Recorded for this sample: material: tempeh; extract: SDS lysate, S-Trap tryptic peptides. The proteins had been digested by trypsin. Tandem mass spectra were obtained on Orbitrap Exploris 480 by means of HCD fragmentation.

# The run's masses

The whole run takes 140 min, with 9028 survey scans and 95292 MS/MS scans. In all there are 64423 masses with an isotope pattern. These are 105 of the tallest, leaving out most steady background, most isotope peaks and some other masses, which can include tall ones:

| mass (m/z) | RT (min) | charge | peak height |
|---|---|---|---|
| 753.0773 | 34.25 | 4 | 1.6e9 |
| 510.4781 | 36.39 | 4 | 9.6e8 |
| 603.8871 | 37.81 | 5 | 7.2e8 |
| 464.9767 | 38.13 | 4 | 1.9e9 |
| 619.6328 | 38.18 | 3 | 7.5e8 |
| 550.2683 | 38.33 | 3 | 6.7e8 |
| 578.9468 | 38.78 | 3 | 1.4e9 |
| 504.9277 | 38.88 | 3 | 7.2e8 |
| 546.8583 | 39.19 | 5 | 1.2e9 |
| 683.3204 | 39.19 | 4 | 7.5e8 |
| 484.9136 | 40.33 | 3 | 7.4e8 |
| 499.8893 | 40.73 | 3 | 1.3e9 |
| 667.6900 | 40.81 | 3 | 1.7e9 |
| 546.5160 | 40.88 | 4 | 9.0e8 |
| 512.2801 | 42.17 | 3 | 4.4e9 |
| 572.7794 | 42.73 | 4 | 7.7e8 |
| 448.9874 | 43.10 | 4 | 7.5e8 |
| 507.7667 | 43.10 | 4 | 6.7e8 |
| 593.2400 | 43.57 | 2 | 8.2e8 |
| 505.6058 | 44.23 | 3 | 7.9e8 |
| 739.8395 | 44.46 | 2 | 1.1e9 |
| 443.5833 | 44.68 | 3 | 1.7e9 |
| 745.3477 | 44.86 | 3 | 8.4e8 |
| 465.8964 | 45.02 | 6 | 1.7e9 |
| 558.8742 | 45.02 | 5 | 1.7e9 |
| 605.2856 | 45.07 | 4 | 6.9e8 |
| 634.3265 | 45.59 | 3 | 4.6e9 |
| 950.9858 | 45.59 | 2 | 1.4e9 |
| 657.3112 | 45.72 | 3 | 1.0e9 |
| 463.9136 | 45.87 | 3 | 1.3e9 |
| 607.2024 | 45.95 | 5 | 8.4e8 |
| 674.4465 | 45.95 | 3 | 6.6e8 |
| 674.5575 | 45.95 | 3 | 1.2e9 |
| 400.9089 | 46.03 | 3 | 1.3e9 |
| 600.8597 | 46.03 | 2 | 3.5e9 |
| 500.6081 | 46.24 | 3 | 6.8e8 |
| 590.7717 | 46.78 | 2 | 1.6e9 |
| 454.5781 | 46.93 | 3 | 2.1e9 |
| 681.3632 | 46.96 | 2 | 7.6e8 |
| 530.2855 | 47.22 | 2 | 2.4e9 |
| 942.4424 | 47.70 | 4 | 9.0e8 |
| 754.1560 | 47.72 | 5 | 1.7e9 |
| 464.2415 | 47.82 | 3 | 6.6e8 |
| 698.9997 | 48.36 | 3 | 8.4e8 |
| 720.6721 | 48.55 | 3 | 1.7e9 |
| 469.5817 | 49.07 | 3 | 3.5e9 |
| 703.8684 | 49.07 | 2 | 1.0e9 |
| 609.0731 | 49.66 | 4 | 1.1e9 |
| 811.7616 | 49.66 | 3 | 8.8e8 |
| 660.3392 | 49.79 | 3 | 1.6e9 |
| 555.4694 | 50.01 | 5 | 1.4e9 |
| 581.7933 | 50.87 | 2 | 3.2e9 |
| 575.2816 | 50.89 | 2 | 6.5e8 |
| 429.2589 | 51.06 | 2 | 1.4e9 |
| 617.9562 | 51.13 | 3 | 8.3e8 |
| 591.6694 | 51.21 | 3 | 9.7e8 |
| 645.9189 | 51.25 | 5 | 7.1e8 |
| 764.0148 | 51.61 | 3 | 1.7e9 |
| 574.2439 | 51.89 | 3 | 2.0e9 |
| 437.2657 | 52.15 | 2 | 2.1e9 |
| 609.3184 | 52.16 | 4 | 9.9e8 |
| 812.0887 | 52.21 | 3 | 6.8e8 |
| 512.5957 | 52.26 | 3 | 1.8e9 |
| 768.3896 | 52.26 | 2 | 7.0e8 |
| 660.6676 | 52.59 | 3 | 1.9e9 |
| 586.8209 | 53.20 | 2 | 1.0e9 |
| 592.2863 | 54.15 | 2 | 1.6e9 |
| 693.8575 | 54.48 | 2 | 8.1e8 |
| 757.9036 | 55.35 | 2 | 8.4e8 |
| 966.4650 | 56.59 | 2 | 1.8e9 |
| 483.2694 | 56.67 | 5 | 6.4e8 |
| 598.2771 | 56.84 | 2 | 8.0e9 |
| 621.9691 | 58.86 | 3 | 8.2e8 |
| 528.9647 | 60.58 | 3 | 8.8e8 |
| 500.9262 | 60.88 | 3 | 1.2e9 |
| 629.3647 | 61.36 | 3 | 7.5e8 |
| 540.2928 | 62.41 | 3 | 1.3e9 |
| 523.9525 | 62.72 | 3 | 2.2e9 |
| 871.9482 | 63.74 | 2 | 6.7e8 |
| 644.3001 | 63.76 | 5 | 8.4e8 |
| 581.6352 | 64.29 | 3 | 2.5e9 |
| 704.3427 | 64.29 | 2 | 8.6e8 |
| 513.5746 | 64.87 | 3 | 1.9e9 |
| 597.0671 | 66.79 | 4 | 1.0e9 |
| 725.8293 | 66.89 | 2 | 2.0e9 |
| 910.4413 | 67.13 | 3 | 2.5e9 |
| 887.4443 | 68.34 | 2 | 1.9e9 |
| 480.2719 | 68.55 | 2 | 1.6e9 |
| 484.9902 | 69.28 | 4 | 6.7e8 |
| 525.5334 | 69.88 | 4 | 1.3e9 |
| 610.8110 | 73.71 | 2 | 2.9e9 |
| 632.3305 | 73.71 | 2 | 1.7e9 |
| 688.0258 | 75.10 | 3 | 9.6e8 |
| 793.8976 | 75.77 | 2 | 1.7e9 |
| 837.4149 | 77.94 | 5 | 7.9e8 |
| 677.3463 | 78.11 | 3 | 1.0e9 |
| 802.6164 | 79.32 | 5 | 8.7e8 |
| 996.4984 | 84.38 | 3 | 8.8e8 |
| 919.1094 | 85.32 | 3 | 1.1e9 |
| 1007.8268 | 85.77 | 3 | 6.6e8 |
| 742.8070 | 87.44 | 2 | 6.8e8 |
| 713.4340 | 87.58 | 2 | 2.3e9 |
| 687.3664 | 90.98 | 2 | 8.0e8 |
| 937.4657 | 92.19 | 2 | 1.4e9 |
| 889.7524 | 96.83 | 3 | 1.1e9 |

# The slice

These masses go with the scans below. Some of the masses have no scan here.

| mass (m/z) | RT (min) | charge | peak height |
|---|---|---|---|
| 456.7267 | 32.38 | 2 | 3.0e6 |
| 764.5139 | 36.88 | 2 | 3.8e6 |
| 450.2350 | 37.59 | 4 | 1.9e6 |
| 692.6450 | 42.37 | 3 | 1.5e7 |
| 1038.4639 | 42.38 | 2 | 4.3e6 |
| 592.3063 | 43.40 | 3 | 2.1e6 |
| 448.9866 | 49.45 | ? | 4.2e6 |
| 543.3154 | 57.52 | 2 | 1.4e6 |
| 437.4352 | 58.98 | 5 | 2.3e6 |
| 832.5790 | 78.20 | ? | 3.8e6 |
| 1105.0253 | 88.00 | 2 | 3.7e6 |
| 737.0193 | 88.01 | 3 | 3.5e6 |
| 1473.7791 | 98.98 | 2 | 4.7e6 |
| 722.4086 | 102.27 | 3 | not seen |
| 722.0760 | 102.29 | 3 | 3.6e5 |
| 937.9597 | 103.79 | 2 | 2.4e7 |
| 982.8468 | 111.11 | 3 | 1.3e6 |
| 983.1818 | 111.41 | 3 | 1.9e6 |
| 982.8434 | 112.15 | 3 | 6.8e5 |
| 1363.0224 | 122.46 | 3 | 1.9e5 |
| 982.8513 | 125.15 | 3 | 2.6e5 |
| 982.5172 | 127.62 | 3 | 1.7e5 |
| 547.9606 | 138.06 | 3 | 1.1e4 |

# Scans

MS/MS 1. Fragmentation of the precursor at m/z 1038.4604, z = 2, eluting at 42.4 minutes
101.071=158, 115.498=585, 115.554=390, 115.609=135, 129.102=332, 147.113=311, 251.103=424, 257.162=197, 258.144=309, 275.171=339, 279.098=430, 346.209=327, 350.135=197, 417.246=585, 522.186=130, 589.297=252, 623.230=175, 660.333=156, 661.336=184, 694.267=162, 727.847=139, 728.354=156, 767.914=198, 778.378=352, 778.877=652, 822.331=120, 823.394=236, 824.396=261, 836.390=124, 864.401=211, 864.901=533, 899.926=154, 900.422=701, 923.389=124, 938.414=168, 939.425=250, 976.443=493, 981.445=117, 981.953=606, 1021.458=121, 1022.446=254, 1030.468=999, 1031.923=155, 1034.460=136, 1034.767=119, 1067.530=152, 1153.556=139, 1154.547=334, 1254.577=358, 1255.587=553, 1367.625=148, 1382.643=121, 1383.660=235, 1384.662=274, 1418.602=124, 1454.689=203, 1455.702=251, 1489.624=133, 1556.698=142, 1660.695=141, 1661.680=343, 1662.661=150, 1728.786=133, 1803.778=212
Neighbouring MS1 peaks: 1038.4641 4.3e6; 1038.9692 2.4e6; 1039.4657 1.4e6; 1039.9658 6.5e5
Candidate sequences:
- DYAGDTAQTSKDYAGDAAQK (confidence 99%)
What each peak is:
  101.07 imm. Q
  129.10 y1-H2O
  147.11 y1
  251.10 a2
  257.16 y2-H2O
  258.14 y2-NH3
  275.17 y2
  279.10 b2
  346.21 y3
  350.14 b3
  417.25 y4
  522.19 b5
  589.30 y6
  623.23 b6
  660.33 y7
  694.27 b7
  822.33 b8
  823.39 y8
  923.39 b9
  938.41 y9
  1153.56 y11
  1382.64 y13

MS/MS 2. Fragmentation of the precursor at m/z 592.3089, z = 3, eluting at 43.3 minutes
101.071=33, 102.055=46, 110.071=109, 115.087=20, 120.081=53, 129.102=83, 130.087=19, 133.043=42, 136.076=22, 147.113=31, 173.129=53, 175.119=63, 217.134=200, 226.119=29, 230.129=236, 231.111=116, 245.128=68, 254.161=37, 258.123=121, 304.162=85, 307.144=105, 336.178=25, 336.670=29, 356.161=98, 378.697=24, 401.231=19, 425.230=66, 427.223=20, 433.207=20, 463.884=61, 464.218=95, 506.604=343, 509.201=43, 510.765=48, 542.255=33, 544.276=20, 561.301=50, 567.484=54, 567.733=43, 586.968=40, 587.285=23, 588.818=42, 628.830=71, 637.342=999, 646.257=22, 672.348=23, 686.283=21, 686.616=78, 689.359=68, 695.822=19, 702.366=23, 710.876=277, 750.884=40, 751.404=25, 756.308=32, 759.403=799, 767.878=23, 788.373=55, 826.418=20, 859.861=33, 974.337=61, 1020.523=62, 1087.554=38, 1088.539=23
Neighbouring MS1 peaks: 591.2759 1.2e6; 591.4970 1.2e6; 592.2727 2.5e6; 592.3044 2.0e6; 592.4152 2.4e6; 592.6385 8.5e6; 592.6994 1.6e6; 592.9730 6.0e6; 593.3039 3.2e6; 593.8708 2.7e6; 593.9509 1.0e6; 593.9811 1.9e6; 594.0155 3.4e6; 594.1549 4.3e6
Candidate sequences:
- TTVVPTSEEDAALSVVR as its M+1 isotope (confidence 30%)
What each peak is:
  102.06 imm. E
  175.12 y1
  1088.54 y10

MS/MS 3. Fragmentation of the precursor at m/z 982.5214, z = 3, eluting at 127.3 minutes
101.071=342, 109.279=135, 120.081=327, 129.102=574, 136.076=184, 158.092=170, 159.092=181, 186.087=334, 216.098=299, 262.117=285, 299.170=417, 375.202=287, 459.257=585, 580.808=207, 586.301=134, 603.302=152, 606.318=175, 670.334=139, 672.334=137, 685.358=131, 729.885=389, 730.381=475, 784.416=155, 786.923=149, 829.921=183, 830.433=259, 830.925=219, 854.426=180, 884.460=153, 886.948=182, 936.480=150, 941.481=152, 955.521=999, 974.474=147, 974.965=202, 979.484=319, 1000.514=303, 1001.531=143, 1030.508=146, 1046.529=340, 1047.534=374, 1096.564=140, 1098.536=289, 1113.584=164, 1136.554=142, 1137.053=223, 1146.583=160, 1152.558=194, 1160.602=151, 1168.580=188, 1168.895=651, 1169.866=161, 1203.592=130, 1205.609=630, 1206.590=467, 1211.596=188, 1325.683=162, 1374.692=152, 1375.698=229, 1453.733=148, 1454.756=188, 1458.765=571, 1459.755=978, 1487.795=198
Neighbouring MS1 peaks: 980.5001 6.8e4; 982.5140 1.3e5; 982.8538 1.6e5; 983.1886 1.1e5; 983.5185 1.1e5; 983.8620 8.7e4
Candidate sequences:
- NFLAGSKDNVISQIPSQVQELAFPGSAK (confidence 90%)
What each peak is:
  101.07 imm. Q
  120.08 imm. F
  129.10 y1-H2O
  216.10 internal-AGS
  262.12 b2
  375.20 b3
  459.26 y5
  606.32 y6
  729.89 y14^2+
  730.38 y14^2+ isotope
  784.42 b15-NH3^2+
  941.48 b18-NH3^2+
  1030.51 y10-NH3
  1046.53 b10
  1047.53 y10
  1374.69 b13
  1375.70 b13 isotope
  1458.77 y14
  1487.80 b14

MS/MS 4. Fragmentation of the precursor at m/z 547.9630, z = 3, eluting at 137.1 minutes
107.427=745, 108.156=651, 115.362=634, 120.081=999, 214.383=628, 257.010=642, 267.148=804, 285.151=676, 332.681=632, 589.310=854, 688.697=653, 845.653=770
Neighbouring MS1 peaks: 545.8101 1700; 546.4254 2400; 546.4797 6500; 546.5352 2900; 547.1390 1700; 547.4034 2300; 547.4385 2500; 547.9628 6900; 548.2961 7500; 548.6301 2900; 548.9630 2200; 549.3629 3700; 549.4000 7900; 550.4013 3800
Candidate sequences:
- TDLAPAIGADLAVMQR (confidence 60%)
What each peak is:
  267.15 y4^2+

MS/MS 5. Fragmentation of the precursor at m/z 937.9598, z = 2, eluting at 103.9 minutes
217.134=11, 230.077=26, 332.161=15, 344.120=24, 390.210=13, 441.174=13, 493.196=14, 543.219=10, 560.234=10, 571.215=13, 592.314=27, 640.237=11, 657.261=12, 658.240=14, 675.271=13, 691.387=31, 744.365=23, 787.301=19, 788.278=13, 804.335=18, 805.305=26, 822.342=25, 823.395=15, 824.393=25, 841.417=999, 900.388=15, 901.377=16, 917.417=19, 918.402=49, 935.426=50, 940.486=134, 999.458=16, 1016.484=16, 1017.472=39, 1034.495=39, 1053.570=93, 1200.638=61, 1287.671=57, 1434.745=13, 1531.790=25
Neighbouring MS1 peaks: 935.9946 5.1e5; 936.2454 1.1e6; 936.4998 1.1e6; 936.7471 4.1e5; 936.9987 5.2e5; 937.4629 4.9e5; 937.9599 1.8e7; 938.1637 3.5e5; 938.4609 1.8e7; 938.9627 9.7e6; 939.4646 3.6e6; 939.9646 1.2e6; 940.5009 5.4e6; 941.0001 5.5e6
Candidate sequences: none found

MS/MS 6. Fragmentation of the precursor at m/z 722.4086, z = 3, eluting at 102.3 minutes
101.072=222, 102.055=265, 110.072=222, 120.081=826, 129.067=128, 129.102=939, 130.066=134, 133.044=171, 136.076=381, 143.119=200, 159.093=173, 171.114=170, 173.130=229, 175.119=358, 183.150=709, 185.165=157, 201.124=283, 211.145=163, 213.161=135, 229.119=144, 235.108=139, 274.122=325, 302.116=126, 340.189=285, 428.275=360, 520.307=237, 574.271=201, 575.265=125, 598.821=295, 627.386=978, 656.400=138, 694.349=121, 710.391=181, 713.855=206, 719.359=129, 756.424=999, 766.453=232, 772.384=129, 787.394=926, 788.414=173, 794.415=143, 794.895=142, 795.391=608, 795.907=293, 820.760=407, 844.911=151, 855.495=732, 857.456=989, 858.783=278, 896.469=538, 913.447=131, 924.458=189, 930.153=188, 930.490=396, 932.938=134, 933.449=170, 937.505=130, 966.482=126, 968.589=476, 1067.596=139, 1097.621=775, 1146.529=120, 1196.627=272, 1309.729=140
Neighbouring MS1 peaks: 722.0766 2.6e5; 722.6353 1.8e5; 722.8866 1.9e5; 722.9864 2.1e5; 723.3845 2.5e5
Candidate sequences:
- GLIKIN(deam)GC(cam)PIELVEPEILR as its M+1 isotope (confidence 90%)
What each peak is:
  102.06 imm. E
  133.04 imm. C(cam)
  143.12 a2
  171.11 b2
  175.12 y1
  340.19 internal-PIE
  598.82 b11^2+
  627.39 y5
  756.42 y6
  855.50 y7
  857.46 b8
  930.49 b17-NH3^2+
  968.59 y8
  1067.60 b10
  1097.62 y9
  1196.63 b11
  1309.73 b12

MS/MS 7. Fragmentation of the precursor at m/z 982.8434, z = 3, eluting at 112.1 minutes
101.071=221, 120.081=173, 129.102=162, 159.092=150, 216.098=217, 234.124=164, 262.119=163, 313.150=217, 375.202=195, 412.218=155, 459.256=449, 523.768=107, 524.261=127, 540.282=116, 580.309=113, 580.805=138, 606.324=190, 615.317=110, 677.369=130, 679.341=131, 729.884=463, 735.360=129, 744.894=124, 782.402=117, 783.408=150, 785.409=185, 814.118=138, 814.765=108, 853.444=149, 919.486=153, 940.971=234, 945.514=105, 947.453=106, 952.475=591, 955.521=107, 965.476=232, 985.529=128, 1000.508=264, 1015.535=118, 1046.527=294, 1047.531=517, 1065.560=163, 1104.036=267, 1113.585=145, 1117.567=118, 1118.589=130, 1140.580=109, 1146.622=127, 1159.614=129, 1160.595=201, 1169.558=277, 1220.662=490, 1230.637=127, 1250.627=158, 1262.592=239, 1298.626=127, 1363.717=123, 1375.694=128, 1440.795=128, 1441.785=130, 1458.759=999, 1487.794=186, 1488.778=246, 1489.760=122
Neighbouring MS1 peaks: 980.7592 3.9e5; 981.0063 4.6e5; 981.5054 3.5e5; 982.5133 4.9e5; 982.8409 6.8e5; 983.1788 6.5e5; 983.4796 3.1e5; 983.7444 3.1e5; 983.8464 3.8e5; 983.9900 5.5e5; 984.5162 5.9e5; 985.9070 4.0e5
Against scan 3, this peptide measures about 0.97 Da heavier. Shared peaks include scan 3's b2, b3, b10, y5, y6, y14 and y14^2+. Shifted by that mass: scan 3's b14 to 1488.78.
Candidate sequences:
- NFLAGSKDNVISQ(deam)IPSQVQELAFPGSAK (confidence 80%)
What each peak is:
  101.07 imm. Q
  120.08 imm. F
  129.10 y1-H2O
  216.10 internal-SQ
  234.12 a2
  262.12 b2
  313.15 internal-PSQ
  375.20 b3
  412.22 internal-PSQV
  459.26 y5
  523.77 b10^2+
  540.28 internal-PSQVQ
  580.31 b11^2+
  606.32 y6
  615.32 b12-NH3^2+
  677.37 y7
  679.34 b13-H2O^2+
  729.88 y14^2+
  744.89 b14^2+
  919.49 y9
  947.45 b9
  1046.53 b10
  1146.62 y11
  1159.61 b11
  1375.69 b13
  1458.76 y14
  1488.78 b14

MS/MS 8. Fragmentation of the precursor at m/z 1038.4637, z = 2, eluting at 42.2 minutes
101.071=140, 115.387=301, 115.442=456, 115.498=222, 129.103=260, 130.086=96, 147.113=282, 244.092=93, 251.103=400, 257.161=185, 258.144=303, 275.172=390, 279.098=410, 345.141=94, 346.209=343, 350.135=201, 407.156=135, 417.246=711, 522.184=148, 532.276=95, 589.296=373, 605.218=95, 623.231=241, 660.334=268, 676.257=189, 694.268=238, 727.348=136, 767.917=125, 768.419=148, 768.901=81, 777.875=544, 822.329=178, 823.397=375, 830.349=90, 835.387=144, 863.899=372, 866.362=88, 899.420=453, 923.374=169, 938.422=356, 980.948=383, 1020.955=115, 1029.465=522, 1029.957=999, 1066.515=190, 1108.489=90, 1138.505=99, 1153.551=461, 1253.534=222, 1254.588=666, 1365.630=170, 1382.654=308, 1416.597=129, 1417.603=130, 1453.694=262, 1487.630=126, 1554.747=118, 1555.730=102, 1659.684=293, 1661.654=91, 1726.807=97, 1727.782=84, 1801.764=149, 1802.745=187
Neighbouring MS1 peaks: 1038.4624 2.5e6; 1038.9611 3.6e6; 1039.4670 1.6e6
The same precursor as scan 1 and at about the same time. Shared peaks include that scan's y3, y4, y6, y7, y8, y9, y11 and y13.
Candidate sequences:
- DYAGDTAQTSKDYAGDAAQK (confidence 99%)
What each peak is:
  101.07 imm. Q
  129.10 y1-H2O
  130.09 y1-NH3
  147.11 y1
  244.09 internal-AGD
  251.10 a2
  257.16 y2-H2O
  258.14 y2-NH3
  275.17 y2
  279.10 b2
  345.14 internal-AGDT
  346.21 y3
  350.14 b3
  407.16 b4
  417.25 y4
  522.18 b5
  532.28 y5
  589.30 y6
  605.22 b6-H2O
  623.23 b6
  660.33 y7
  676.26 b7-H2O
  694.27 b7
  727.35 y14^2+
  777.88 y15^2+
  822.33 b8
  823.40 y8
  830.35 b16^2+
  835.39 y16^2+
  863.90 y17^2+
  899.42 y18^2+
  923.37 b9
  938.42 y9
  980.95 y19^2+
  1029.47 precursor-H2O^2+
  1029.96 precursor-NH3^2+
  1066.52 y10
  1138.51 b11
  1153.55 y11
  1253.53 b12
  1254.59 y12
  1365.63 y13-NH3
  1382.65 y13
  1416.60 b13
  1417.60 b13 isotope
  1453.69 y14
  1487.63 b14
  1554.75 y15
  1659.68 b16
  1726.81 y17
  1801.76 b18

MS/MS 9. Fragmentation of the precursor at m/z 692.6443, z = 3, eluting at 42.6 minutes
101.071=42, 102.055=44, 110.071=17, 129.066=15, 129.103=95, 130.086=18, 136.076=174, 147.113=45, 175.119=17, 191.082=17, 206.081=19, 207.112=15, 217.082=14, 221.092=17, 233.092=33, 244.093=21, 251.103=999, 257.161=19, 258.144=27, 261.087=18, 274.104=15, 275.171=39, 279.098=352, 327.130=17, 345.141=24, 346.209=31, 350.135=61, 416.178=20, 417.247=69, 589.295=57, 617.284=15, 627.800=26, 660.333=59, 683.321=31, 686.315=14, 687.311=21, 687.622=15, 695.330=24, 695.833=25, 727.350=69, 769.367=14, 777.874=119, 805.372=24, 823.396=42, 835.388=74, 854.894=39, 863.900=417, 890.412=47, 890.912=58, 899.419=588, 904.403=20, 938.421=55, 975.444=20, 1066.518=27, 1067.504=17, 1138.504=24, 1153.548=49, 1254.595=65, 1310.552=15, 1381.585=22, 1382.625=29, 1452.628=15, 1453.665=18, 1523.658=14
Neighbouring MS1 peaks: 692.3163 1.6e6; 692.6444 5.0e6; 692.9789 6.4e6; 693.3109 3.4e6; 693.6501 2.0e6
The same neutral mass as scan 8, at another charge and at about the same time. The peaks in common include scan 8's y10, y11, y12, y14^2+, y15^2+, y16^2+, y17^2+ and y18^2+.
Candidate sequences:
- DYAGDTAQTSKDYAGDAAQK (confidence 99%)
What each peak is:
  101.07 imm. Q
  129.07 internal-AG
  129.10 y1-H2O
  130.09 y1-NH3
  136.08 imm. Y
  147.11 y1
  217.08 internal-DT
  244.09 internal-AGD
  251.10 a2
  257.16 y2-H2O
  258.14 y2-NH3
  261.09 b2-H2O
  274.10 internal-GDT
  275.17 y2
  279.10 b2
  345.14 internal-AGDT
  346.21 y3
  350.14 b3
  416.18 internal-DTAQ
  417.25 y4
  589.30 y6
  627.80 y12^2+
  660.33 y7
  683.32 y13-NH3^2+
  727.35 y14^2+
  769.37 y15-NH3^2+
  777.87 y15^2+
  823.40 y8
  835.39 y16^2+
  854.89 y17-H2O^2+
  863.90 y17^2+
  890.41 y18-H2O^2+
  890.91 y18-NH3^2+
  899.42 y18^2+
  938.42 y9
  1066.52 y10
  1138.50 b11
  1153.55 y11
  1254.60 y12

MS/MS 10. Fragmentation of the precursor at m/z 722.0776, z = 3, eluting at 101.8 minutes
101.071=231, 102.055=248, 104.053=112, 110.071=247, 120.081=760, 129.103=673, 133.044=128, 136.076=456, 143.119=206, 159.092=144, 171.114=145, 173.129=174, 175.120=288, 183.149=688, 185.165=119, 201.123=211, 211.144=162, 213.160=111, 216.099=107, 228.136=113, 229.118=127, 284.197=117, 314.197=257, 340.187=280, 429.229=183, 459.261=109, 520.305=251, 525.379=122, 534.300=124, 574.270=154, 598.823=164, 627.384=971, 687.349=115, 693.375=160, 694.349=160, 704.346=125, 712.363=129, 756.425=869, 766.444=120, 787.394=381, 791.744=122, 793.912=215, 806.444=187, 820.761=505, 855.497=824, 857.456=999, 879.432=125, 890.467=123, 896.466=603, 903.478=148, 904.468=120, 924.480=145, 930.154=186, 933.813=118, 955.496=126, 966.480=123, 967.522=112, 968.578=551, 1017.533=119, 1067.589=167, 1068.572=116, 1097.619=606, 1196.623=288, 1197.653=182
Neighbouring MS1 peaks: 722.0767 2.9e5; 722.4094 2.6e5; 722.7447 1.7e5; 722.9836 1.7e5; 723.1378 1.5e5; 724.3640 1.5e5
Candidate sequences:
- GLIKIN(deam)GC(cam)PIELVEPEILR (confidence 95%)
What each peak is:
  102.06 imm. E
  133.04 imm. C(cam)
  143.12 a2
  171.11 b2
  175.12 y1
  183.15 internal-PI-CO
  185.17 internal-LV-CO
  201.12 internal-IN(deam)-CO
  211.14 internal-PI
  213.16 internal-LV
  229.12 internal-IN(deam)
  284.20 b3
  314.20 y5^2+
  340.19 internal-PIE
  429.23 b8^2+
  525.38 b5
  534.30 b10^2+
  598.82 b11^2+
  627.38 y5
  756.43 y6
  855.50 y7
  857.46 b8
  968.58 y8
  1067.59 b10
  1097.62 y9
  1196.62 b11

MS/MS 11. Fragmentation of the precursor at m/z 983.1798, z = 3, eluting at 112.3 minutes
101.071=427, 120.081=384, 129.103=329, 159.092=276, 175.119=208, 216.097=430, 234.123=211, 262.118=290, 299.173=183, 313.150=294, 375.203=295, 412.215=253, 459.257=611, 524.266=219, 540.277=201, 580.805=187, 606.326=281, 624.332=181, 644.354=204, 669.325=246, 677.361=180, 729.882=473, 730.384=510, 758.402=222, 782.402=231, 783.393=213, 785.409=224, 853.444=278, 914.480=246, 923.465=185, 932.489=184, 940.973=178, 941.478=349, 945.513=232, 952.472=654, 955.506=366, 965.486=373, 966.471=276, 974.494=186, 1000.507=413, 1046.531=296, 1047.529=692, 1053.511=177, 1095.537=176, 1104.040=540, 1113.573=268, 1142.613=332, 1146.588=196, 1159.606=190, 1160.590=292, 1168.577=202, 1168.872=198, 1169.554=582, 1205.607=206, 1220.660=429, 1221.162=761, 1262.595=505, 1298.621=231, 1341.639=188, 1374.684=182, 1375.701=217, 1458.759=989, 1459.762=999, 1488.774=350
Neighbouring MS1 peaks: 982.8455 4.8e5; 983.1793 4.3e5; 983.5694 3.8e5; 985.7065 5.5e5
Candidate sequences:
- NFLAGSKDN(deam)VISQIPSQVQELAFPGSAK as its M+1 isotope (confidence 85%)
What each peak is:
  101.07 imm. Q
  120.08 imm. F
  129.10 y1-H2O
  216.10 internal-AGS
  234.12 a2
  262.12 b2
  313.15 internal-PSQ
  375.20 b3
  459.26 y5
  524.27 b10^2+
  540.28 internal-PSQVQ
  580.81 b11^2+
  606.33 y6
  669.33 internal-PSQVQE
  677.36 y7
  729.88 y14^2+
  730.38 y14^2+ isotope
  941.48 b18-H2O^2+
  1160.59 b11
  1375.70 b13
  1458.76 y14
  1459.76 y14 isotope
  1488.77 b14

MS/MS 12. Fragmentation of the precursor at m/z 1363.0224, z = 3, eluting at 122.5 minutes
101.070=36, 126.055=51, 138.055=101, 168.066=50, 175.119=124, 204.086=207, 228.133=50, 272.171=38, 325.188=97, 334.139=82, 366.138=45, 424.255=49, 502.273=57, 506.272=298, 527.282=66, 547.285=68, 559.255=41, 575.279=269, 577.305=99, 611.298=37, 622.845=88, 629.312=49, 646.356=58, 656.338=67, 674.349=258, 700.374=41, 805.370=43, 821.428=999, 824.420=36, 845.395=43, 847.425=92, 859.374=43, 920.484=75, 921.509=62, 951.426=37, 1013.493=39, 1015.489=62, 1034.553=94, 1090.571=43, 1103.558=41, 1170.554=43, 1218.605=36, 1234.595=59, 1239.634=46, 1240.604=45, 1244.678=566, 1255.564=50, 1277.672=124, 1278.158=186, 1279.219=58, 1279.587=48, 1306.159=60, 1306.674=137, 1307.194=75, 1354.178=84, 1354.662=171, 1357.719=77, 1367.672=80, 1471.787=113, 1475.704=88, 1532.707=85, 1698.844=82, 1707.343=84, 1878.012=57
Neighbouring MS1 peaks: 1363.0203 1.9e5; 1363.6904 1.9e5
Candidate sequences:
- AFDIGAVPFNAEGWGPPDSTITGSN(deam)INLPLNVPFAPFSR (confidence 65%)
- AFDIGAVPFNAEGWGPPDSTITGSNINLPLNVPFAPFSR as its M+1 isotope (confidence 5%)
- AFDIGAVPFNAEGWGPPDSTITGSNIN(deam)LPLNVPFAPFSR (confidence 5%)
What each peak is under the best match:
  175.12 y1
  228.13 internal-IN
  325.19 internal-NLP
  334.14 b3
  424.26 internal-PLNV
  506.27 y4
  547.29 a6
  559.26 internal-PFNAE
  575.28 b6
  577.31 y5
  622.85 y11^2+
  646.36 a7
  656.34 b7-H2O
  674.35 b7
  821.43 y7
  920.48 y8
  1015.49 b10-NH3
  1034.55 y9
  1103.56 b11
  1244.68 y11
  1278.16 y24^2+
  1306.67 y25^2+
  1471.79 y13
  1475.70 b14
  1532.71 b15
  1698.84 y32-NH3^2+
  1707.34 y32^2+

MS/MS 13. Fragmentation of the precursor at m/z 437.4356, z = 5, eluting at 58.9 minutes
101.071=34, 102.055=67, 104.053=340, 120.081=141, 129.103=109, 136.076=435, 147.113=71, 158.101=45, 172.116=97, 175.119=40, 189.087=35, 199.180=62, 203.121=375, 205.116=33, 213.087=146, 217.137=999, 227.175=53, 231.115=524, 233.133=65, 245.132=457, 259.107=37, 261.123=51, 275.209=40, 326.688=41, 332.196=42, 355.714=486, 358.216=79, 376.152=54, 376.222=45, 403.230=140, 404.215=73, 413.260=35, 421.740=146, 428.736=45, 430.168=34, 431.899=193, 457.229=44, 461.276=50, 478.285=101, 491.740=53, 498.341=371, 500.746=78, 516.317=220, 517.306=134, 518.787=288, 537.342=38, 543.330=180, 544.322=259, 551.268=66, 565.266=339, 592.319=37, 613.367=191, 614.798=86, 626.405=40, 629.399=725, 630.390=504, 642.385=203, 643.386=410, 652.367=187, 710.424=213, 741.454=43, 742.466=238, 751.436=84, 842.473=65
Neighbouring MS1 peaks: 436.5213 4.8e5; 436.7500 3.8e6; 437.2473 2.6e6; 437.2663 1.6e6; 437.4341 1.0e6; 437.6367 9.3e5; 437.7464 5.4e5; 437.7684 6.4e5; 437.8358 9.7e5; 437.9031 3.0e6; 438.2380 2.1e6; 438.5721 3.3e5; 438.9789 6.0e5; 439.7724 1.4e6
Candidate sequences:
- RGDEDRALSEVISETLHKK (confidence 90%)
What each peak is:
  102.06 imm. E
  129.10 y1-H2O
  147.11 y1
  275.21 y2
  421.74 y7^2+
  457.23 b8^2+
  478.29 y8^2+
  491.74 b9-H2O^2+
  500.75 b9^2+
  565.27 b10^2+
  614.80 b11^2+
  626.41 y5
  842.47 y7

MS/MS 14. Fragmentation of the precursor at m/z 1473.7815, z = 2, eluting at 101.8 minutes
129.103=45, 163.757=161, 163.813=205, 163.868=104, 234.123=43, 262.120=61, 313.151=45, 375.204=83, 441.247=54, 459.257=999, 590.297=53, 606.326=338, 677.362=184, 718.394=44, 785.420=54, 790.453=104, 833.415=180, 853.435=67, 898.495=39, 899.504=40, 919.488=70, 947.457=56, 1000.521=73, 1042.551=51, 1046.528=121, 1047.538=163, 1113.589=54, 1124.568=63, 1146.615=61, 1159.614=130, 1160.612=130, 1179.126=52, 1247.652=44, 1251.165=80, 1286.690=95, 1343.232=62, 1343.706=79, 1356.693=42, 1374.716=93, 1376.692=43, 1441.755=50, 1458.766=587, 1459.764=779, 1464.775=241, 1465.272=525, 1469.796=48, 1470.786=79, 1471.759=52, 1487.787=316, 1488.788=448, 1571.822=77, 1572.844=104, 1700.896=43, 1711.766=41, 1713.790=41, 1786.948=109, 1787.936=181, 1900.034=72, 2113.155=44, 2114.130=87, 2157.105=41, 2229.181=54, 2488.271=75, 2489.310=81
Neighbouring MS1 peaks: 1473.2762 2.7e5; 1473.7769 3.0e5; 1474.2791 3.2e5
Relative to scan 3, the neutral mass is about 1.01 Da heavier. Recurring here: scan 3's b2, b3, b10, b13, b14, y5, y6 and y10. Shifted by that mass: scan 3's y14 to 1459.76.
Candidate sequences:
- NFLAGSKDNVISQIPSQ(deam)VQELAFPGSAK (confidence 80%)
What each peak is:
  129.10 y1-H2O
  234.12 a2
  262.12 b2
  313.15 internal-PGSA
  375.20 b3
  441.25 y5-H2O
  459.26 y5
  590.30 b6
  606.33 y6
  677.36 y7
  718.39 b7
  790.45 y8
  833.42 b8
  919.49 y9
  947.46 b9
  1000.52 y19^2+
  1046.53 b10
  1047.54 y10
  1146.62 y11
  1159.61 b11
  1160.61 b11 isotope
  1179.13 y22^2+
  1251.17 y24^2+
  1286.69 y25^2+
  1343.23 y26^2+
  1356.69 b13-H2O
  1374.72 b13
  1441.76 y14-H2O
  1459.76 y14
  1464.78 precursor-H2O^2+
  1465.27 precursor-NH3^2+
  1469.80 b14-H2O
  1470.79 b14-NH3
  1487.79 b14
  1488.79 b14 isotope
  1572.84 y15
  1700.90 y16
  1787.94 y17
  2114.13 y20
  2157.11 b20
  2229.18 y21
  2488.27 b23

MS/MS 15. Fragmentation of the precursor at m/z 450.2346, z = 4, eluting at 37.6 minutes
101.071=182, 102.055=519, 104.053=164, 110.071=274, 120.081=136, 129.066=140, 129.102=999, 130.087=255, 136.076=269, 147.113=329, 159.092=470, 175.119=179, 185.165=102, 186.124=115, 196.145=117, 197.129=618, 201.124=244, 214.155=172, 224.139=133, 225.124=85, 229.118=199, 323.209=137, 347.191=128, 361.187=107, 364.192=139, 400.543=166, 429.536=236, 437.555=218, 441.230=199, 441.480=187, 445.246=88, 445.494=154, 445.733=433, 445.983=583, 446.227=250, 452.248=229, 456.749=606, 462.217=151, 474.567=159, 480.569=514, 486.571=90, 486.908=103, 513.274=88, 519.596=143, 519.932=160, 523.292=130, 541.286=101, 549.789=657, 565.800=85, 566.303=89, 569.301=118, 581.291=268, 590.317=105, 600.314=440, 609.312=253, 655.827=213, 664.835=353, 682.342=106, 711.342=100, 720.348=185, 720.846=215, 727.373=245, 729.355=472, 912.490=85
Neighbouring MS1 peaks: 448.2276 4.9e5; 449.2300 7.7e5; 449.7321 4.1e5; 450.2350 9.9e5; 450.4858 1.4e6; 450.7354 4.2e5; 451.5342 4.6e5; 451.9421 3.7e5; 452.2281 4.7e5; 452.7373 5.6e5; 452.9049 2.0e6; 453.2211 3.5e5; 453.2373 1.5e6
Candidate sequences:
- QLVEETWGKHKDAEK (confidence 99%)
What each peak is:
  101.07 a1
  102.06 imm. E
  110.07 imm. H
  129.10 y1-H2O
  130.09 y1-NH3
  147.11 y1
  159.09 imm. W
  186.12 internal-GK
  201.12 internal-VE-CO
  214.16 a2
  224.14 b2-H2O
  225.12 b2-NH3
  229.12 internal-VE
  323.21 b3-H2O
  347.19 y3
  364.19 y6^2+
  400.54 y10^3+
  445.73 precursor-H2O^4+
  445.98 precursor-NH3^4+
  452.25 b4-H2O
  456.75 y8^2+
  462.22 y4
  486.57 y12^3+
  486.91 y12^3+ isotope
  519.60 y13^3+
  519.93 y13^3+ isotope
  549.79 y9^2+
  581.29 b5-H2O
  590.32 y5
  600.31 y10^2+
  655.83 y11-H2O^2+
  664.84 y11^2+
  682.34 b6-H2O
  720.35 y12-H2O^2+
  720.85 y12-NH3^2+
  727.37 y6
  729.36 y12^2+
  912.49 y8

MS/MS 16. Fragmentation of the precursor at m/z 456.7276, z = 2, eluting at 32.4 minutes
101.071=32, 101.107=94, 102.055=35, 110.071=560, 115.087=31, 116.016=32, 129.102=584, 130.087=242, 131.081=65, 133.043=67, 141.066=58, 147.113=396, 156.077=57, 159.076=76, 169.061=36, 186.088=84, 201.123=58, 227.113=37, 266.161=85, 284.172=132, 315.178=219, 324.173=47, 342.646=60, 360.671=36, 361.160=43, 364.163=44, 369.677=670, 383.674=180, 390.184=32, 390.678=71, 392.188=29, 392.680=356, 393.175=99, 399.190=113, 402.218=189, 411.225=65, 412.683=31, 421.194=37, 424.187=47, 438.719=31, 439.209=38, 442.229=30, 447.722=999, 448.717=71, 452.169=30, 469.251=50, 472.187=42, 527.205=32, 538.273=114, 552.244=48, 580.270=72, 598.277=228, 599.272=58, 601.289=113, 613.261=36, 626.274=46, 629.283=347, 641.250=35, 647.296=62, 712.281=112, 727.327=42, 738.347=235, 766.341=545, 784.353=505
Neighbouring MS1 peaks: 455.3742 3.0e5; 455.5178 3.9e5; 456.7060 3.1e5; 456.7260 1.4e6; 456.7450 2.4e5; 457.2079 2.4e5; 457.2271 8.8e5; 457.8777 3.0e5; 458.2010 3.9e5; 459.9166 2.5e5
Candidate sequences:
- ASRPGC(cam)HK (confidence 95%)
What each peak is:
  101.11 imm. K
  110.07 imm. H
  129.10 y1-H2O
  130.09 y1-NH3
  131.08 a2
  133.04 imm. C(cam)
  141.07 b2-H2O
  147.11 y1
  159.08 b2
  266.16 y2-H2O
  284.17 y2
  315.18 b3
  383.67 b7^2+
  447.72 precursor-H2O^2+
  452.17 internal-PGC(cam)H
  469.25 b5
  598.28 y5
  601.29 a6
  629.28 b6
  738.35 a7
  766.34 b7

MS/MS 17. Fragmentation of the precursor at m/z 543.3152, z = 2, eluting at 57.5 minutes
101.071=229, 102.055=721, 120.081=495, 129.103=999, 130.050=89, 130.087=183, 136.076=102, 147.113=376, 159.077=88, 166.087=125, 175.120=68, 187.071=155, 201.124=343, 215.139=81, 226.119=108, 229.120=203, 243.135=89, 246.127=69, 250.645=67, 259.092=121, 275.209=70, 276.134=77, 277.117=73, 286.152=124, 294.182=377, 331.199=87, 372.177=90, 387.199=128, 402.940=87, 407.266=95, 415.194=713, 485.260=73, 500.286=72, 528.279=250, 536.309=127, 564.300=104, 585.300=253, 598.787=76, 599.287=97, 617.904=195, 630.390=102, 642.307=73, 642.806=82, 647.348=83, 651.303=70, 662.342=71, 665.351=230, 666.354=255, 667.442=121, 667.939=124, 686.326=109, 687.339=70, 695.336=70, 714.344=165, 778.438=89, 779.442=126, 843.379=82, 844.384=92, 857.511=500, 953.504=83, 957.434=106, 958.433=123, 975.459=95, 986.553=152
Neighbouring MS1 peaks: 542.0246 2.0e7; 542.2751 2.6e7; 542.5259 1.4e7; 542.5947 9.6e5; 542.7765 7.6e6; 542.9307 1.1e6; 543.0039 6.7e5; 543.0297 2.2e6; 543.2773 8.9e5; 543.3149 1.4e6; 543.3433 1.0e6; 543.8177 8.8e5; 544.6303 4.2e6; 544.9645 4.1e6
Candidate sequences:
- VEGGLSVISPK (confidence 99%)
What each peak is:
  102.06 imm. E
  129.10 y1-H2O
  130.09 y1-NH3
  147.11 y1
  201.12 a2
  229.12 b2
  331.20 y3
  857.51 y9
  986.55 y10

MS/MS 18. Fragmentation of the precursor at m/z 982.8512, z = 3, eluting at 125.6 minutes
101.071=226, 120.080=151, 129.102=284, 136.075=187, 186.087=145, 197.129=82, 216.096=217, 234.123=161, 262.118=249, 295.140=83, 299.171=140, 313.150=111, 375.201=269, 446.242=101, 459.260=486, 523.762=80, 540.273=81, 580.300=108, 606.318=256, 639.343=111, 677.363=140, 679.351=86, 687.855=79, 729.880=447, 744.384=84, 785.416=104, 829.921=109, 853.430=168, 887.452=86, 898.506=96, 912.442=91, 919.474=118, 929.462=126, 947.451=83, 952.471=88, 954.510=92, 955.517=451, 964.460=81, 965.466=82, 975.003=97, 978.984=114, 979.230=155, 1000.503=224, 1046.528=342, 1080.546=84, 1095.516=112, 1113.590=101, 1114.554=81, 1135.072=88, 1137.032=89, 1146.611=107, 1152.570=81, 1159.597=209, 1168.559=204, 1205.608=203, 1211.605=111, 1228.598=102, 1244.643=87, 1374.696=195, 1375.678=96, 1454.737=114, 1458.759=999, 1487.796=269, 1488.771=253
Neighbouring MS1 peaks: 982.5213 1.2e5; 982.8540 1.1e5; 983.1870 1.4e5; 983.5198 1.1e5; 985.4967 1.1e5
Candidate sequences:
- NFLAGSKDNVISQIPSQVQELAFPGSAK as its M+1 isotope (confidence 90%)
What each peak is:
  101.07 imm. Q
  120.08 imm. F
  129.10 y1-H2O
  216.10 internal-SQ
  234.12 a2
  262.12 b2
  295.14 internal-PSQ-H2O
  313.15 internal-PSQ
  375.20 b3
  446.24 b4
  459.26 y5
  523.76 b10^2+
  540.27 internal-PSQVQ
  580.30 b11^2+
  606.32 y6
  677.36 y7
  679.35 b13-NH3^2+
  687.86 b13^2+
  729.88 y14^2+
  744.38 b14^2+
  919.47 y9
  929.46 b9-H2O
  947.45 b9
  1046.53 b10
  1146.61 y11
  1159.60 b11
  1374.70 b13
  1458.76 y14
  1487.80 b14

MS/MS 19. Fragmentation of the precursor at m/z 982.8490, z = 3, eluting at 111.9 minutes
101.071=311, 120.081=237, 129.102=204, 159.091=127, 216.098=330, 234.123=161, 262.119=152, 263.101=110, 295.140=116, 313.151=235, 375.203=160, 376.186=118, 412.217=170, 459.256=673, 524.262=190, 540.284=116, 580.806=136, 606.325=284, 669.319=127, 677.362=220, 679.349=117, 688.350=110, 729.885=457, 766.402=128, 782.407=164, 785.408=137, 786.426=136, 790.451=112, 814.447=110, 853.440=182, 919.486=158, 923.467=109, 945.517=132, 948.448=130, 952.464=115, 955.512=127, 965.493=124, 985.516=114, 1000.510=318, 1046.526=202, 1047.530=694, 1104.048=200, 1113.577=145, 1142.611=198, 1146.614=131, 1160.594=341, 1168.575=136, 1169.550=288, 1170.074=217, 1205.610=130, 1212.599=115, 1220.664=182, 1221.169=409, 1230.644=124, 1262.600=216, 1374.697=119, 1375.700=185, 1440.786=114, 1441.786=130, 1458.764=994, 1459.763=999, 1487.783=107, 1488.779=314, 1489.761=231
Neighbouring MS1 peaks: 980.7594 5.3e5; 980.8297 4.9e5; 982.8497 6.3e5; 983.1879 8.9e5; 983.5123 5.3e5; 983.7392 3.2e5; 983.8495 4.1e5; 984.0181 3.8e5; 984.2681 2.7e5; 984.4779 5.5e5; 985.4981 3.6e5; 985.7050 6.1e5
Against scan 3, this peptide measures about 0.98 Da heavier. Shared peaks include that scan's b2, b3, y5, y6, y14 and y14^2+. Shifted by that mass: that scan's b10 to 1047.53, b13 to 1375.70, b14 to 1488.78.
Candidate sequences:
- NFLAGSKDN(deam)VISQIPSQVQELAFPGSAK (confidence 65%)
- N(deam)FLAGSKDNVISQIPSQVQELAFPGSAK (confidence 20%)
What each peak is under the best match:
  101.07 imm. Q
  120.08 imm. F
  129.10 y1-H2O
  216.10 internal-SQ
  234.12 a2
  262.12 b2
  295.14 internal-PSQ-H2O
  313.15 internal-PSQ
  375.20 b3
  459.26 y5
  524.26 b10^2+
  580.81 b11^2+
  606.33 y6
  669.32 internal-PSQVQE
  677.36 y7
  679.35 b13-H2O^2+
  688.35 b13^2+
  729.89 y14^2+
  786.43 y15^2+
  790.45 y8
  919.49 y9
  948.45 b9
  1047.53 b10
  1146.61 y11
  1160.59 b11
  1375.70 b13
  1458.76 y14
  1459.76 y14 isotope
  1488.78 b14

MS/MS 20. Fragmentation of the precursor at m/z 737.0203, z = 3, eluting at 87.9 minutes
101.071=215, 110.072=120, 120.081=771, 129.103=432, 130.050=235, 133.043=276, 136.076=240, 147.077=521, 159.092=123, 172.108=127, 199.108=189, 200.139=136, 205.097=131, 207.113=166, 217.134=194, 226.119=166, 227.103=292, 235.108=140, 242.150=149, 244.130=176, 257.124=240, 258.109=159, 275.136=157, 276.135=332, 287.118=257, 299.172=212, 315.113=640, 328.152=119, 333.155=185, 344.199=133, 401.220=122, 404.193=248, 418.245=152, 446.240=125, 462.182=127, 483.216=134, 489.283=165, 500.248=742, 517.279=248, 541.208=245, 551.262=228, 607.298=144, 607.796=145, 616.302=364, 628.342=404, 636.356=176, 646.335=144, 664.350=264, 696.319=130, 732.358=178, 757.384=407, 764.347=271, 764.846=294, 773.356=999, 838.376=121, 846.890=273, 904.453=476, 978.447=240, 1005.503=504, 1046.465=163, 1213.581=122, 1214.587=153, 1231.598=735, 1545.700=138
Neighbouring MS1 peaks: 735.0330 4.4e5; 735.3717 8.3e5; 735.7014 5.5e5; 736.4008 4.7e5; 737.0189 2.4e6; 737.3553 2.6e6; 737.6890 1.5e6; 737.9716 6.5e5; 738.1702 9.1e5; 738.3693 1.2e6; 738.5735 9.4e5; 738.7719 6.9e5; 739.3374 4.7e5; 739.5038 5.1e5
Candidate sequences:
- GAIGFAFPGC(cam)PETFEKPQQQ (confidence 99%)
What each peak is:
  101.07 a2
  120.08 imm. F
  130.05 y1-NH3
  133.04 imm. C(cam)
  147.08 y1
  199.11 internal-PE-CO
  205.10 internal-GF
  226.12 internal-PQ
  227.10 internal-PE
  242.15 b3
  257.12 y2-H2O
  258.11 y2-NH3
  275.14 y2
  276.14 internal-GFA
  299.17 b4
  315.11 internal-PGC(cam)
  328.15 internal-PET
  418.25 a5
  446.24 b5
  462.18 internal-FPGC(cam)
  483.22 y4-NH3
  489.28 a6
  500.25 y4
  517.28 b6
  541.21 internal-PGC(cam)PE
  607.30 y10-H2O^2+
  607.80 y10-NH3^2+
  616.30 y10^2+
  628.34 y5
  636.36 a7
  646.34 b7-H2O
  664.35 b7
  696.32 y11^2+
  732.36 internal-PETFEK
  757.38 y6
  764.35 y13-H2O^2+
  764.85 y13-NH3^2+
  773.36 y13^2+
  838.38 y14-NH3^2+
  846.89 y14^2+
  904.45 y7
  978.45 b10
  1005.50 y8
  1213.58 y10-H2O
  1214.59 y10-H2O isotope
  1231.60 y10
  1545.70 y13

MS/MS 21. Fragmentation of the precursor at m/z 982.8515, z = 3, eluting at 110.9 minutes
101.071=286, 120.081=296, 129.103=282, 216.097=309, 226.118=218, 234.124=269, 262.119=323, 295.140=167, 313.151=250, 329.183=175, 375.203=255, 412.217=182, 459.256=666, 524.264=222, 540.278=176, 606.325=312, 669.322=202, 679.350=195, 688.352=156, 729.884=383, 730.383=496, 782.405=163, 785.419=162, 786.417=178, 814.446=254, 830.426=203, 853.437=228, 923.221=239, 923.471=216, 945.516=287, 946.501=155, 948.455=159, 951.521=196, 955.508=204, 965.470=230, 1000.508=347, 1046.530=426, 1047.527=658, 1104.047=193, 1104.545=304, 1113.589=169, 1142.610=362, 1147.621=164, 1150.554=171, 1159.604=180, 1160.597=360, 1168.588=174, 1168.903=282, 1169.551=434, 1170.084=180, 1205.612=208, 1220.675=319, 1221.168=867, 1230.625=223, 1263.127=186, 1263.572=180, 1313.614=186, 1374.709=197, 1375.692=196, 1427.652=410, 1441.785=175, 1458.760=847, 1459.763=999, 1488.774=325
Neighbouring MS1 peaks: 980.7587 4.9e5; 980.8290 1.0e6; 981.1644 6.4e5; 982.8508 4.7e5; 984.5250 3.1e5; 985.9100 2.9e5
Compared with scan 3, the neutral mass is about 0.99 Da heavier. Shared peaks include scan 3's b2, b3, y5, y6, y14 and y14^2+. Shifted by that mass: that scan's b13 to 1375.69, b14 to 1488.77.
Candidate sequences:
- NFLAGSKDN(deam)VISQIPSQVQELAFPGSAK (confidence 80%)
What each peak is:
  101.07 imm. Q
  120.08 imm. F
  129.10 y1-H2O
  216.10 internal-AGS
  234.12 a2
  262.12 b2
  295.14 internal-PSQ-H2O
  313.15 internal-PSQ
  329.18 internal-ISQ
  375.20 b3
  412.22 internal-PSQV
  459.26 y5
  524.26 b10^2+
  540.28 internal-PSQVQ
  606.33 y6
  669.32 internal-PSQVQE
  679.35 b13-H2O^2+
  688.35 b13^2+
  729.88 y14^2+
  730.38 y14^2+ isotope
  1160.60 b11
  1375.69 b13
  1458.76 y14
  1459.76 y14 isotope
  1488.77 b14

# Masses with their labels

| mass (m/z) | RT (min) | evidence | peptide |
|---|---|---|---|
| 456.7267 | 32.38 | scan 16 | ASRPGC(cam)HK |
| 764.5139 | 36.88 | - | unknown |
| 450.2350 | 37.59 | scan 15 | QLVEETWGKHKDAEK |
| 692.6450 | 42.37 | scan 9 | DYAGDTAQTSKDYAGDAAQK |
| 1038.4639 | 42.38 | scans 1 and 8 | DYAGDTAQTSKDYAGDAAQK |
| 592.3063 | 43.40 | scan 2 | TTVVPTSEEDAALSVVR as its M+1 isotope (only a guess) |
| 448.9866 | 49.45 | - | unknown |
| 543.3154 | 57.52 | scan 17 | VEGGLSVISPK |
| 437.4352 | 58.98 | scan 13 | RGDEDRALSEVISETLHKK |
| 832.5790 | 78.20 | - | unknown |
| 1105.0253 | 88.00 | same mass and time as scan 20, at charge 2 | GAIGFAFPGC(cam)PETFEKPQQQ |
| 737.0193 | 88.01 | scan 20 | GAIGFAFPGC(cam)PETFEKPQQQ |
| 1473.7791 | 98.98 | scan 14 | NFLAGSKDNVISQIPSQ(deam)VQELAFPGSAK (uncertain) |
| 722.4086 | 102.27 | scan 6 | GLIKIN(deam)GC(cam)PIELVEPEILR as its M+1 isotope |
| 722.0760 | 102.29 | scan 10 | GLIKIN(deam)GC(cam)PIELVEPEILR |
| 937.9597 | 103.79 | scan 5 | unknown |
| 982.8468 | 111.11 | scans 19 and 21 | NFLAGSKDN(deam)VISQIPSQVQELAFPGSAK (uncertain) |
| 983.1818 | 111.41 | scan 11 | NFLAGSKDN(deam)VISQIPSQVQELAFPGSAK as its M+1 isotope |
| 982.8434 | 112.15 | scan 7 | NFLAGSKDNVISQ(deam)IPSQVQELAFPGSAK (uncertain) |
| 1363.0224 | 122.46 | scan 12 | AFDIGAVPFNAEGWGPPDSTITGSN(deam)INLPLNVPFAPFSR (uncertain) |
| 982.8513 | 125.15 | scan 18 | NFLAGSKDNVISQIPSQVQELAFPGSAK as its M+1 isotope |
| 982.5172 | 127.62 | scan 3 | NFLAGSKDNVISQIPSQVQELAFPGSAK |
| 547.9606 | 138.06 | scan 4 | TDLAPAIGADLAVMQR (uncertain) |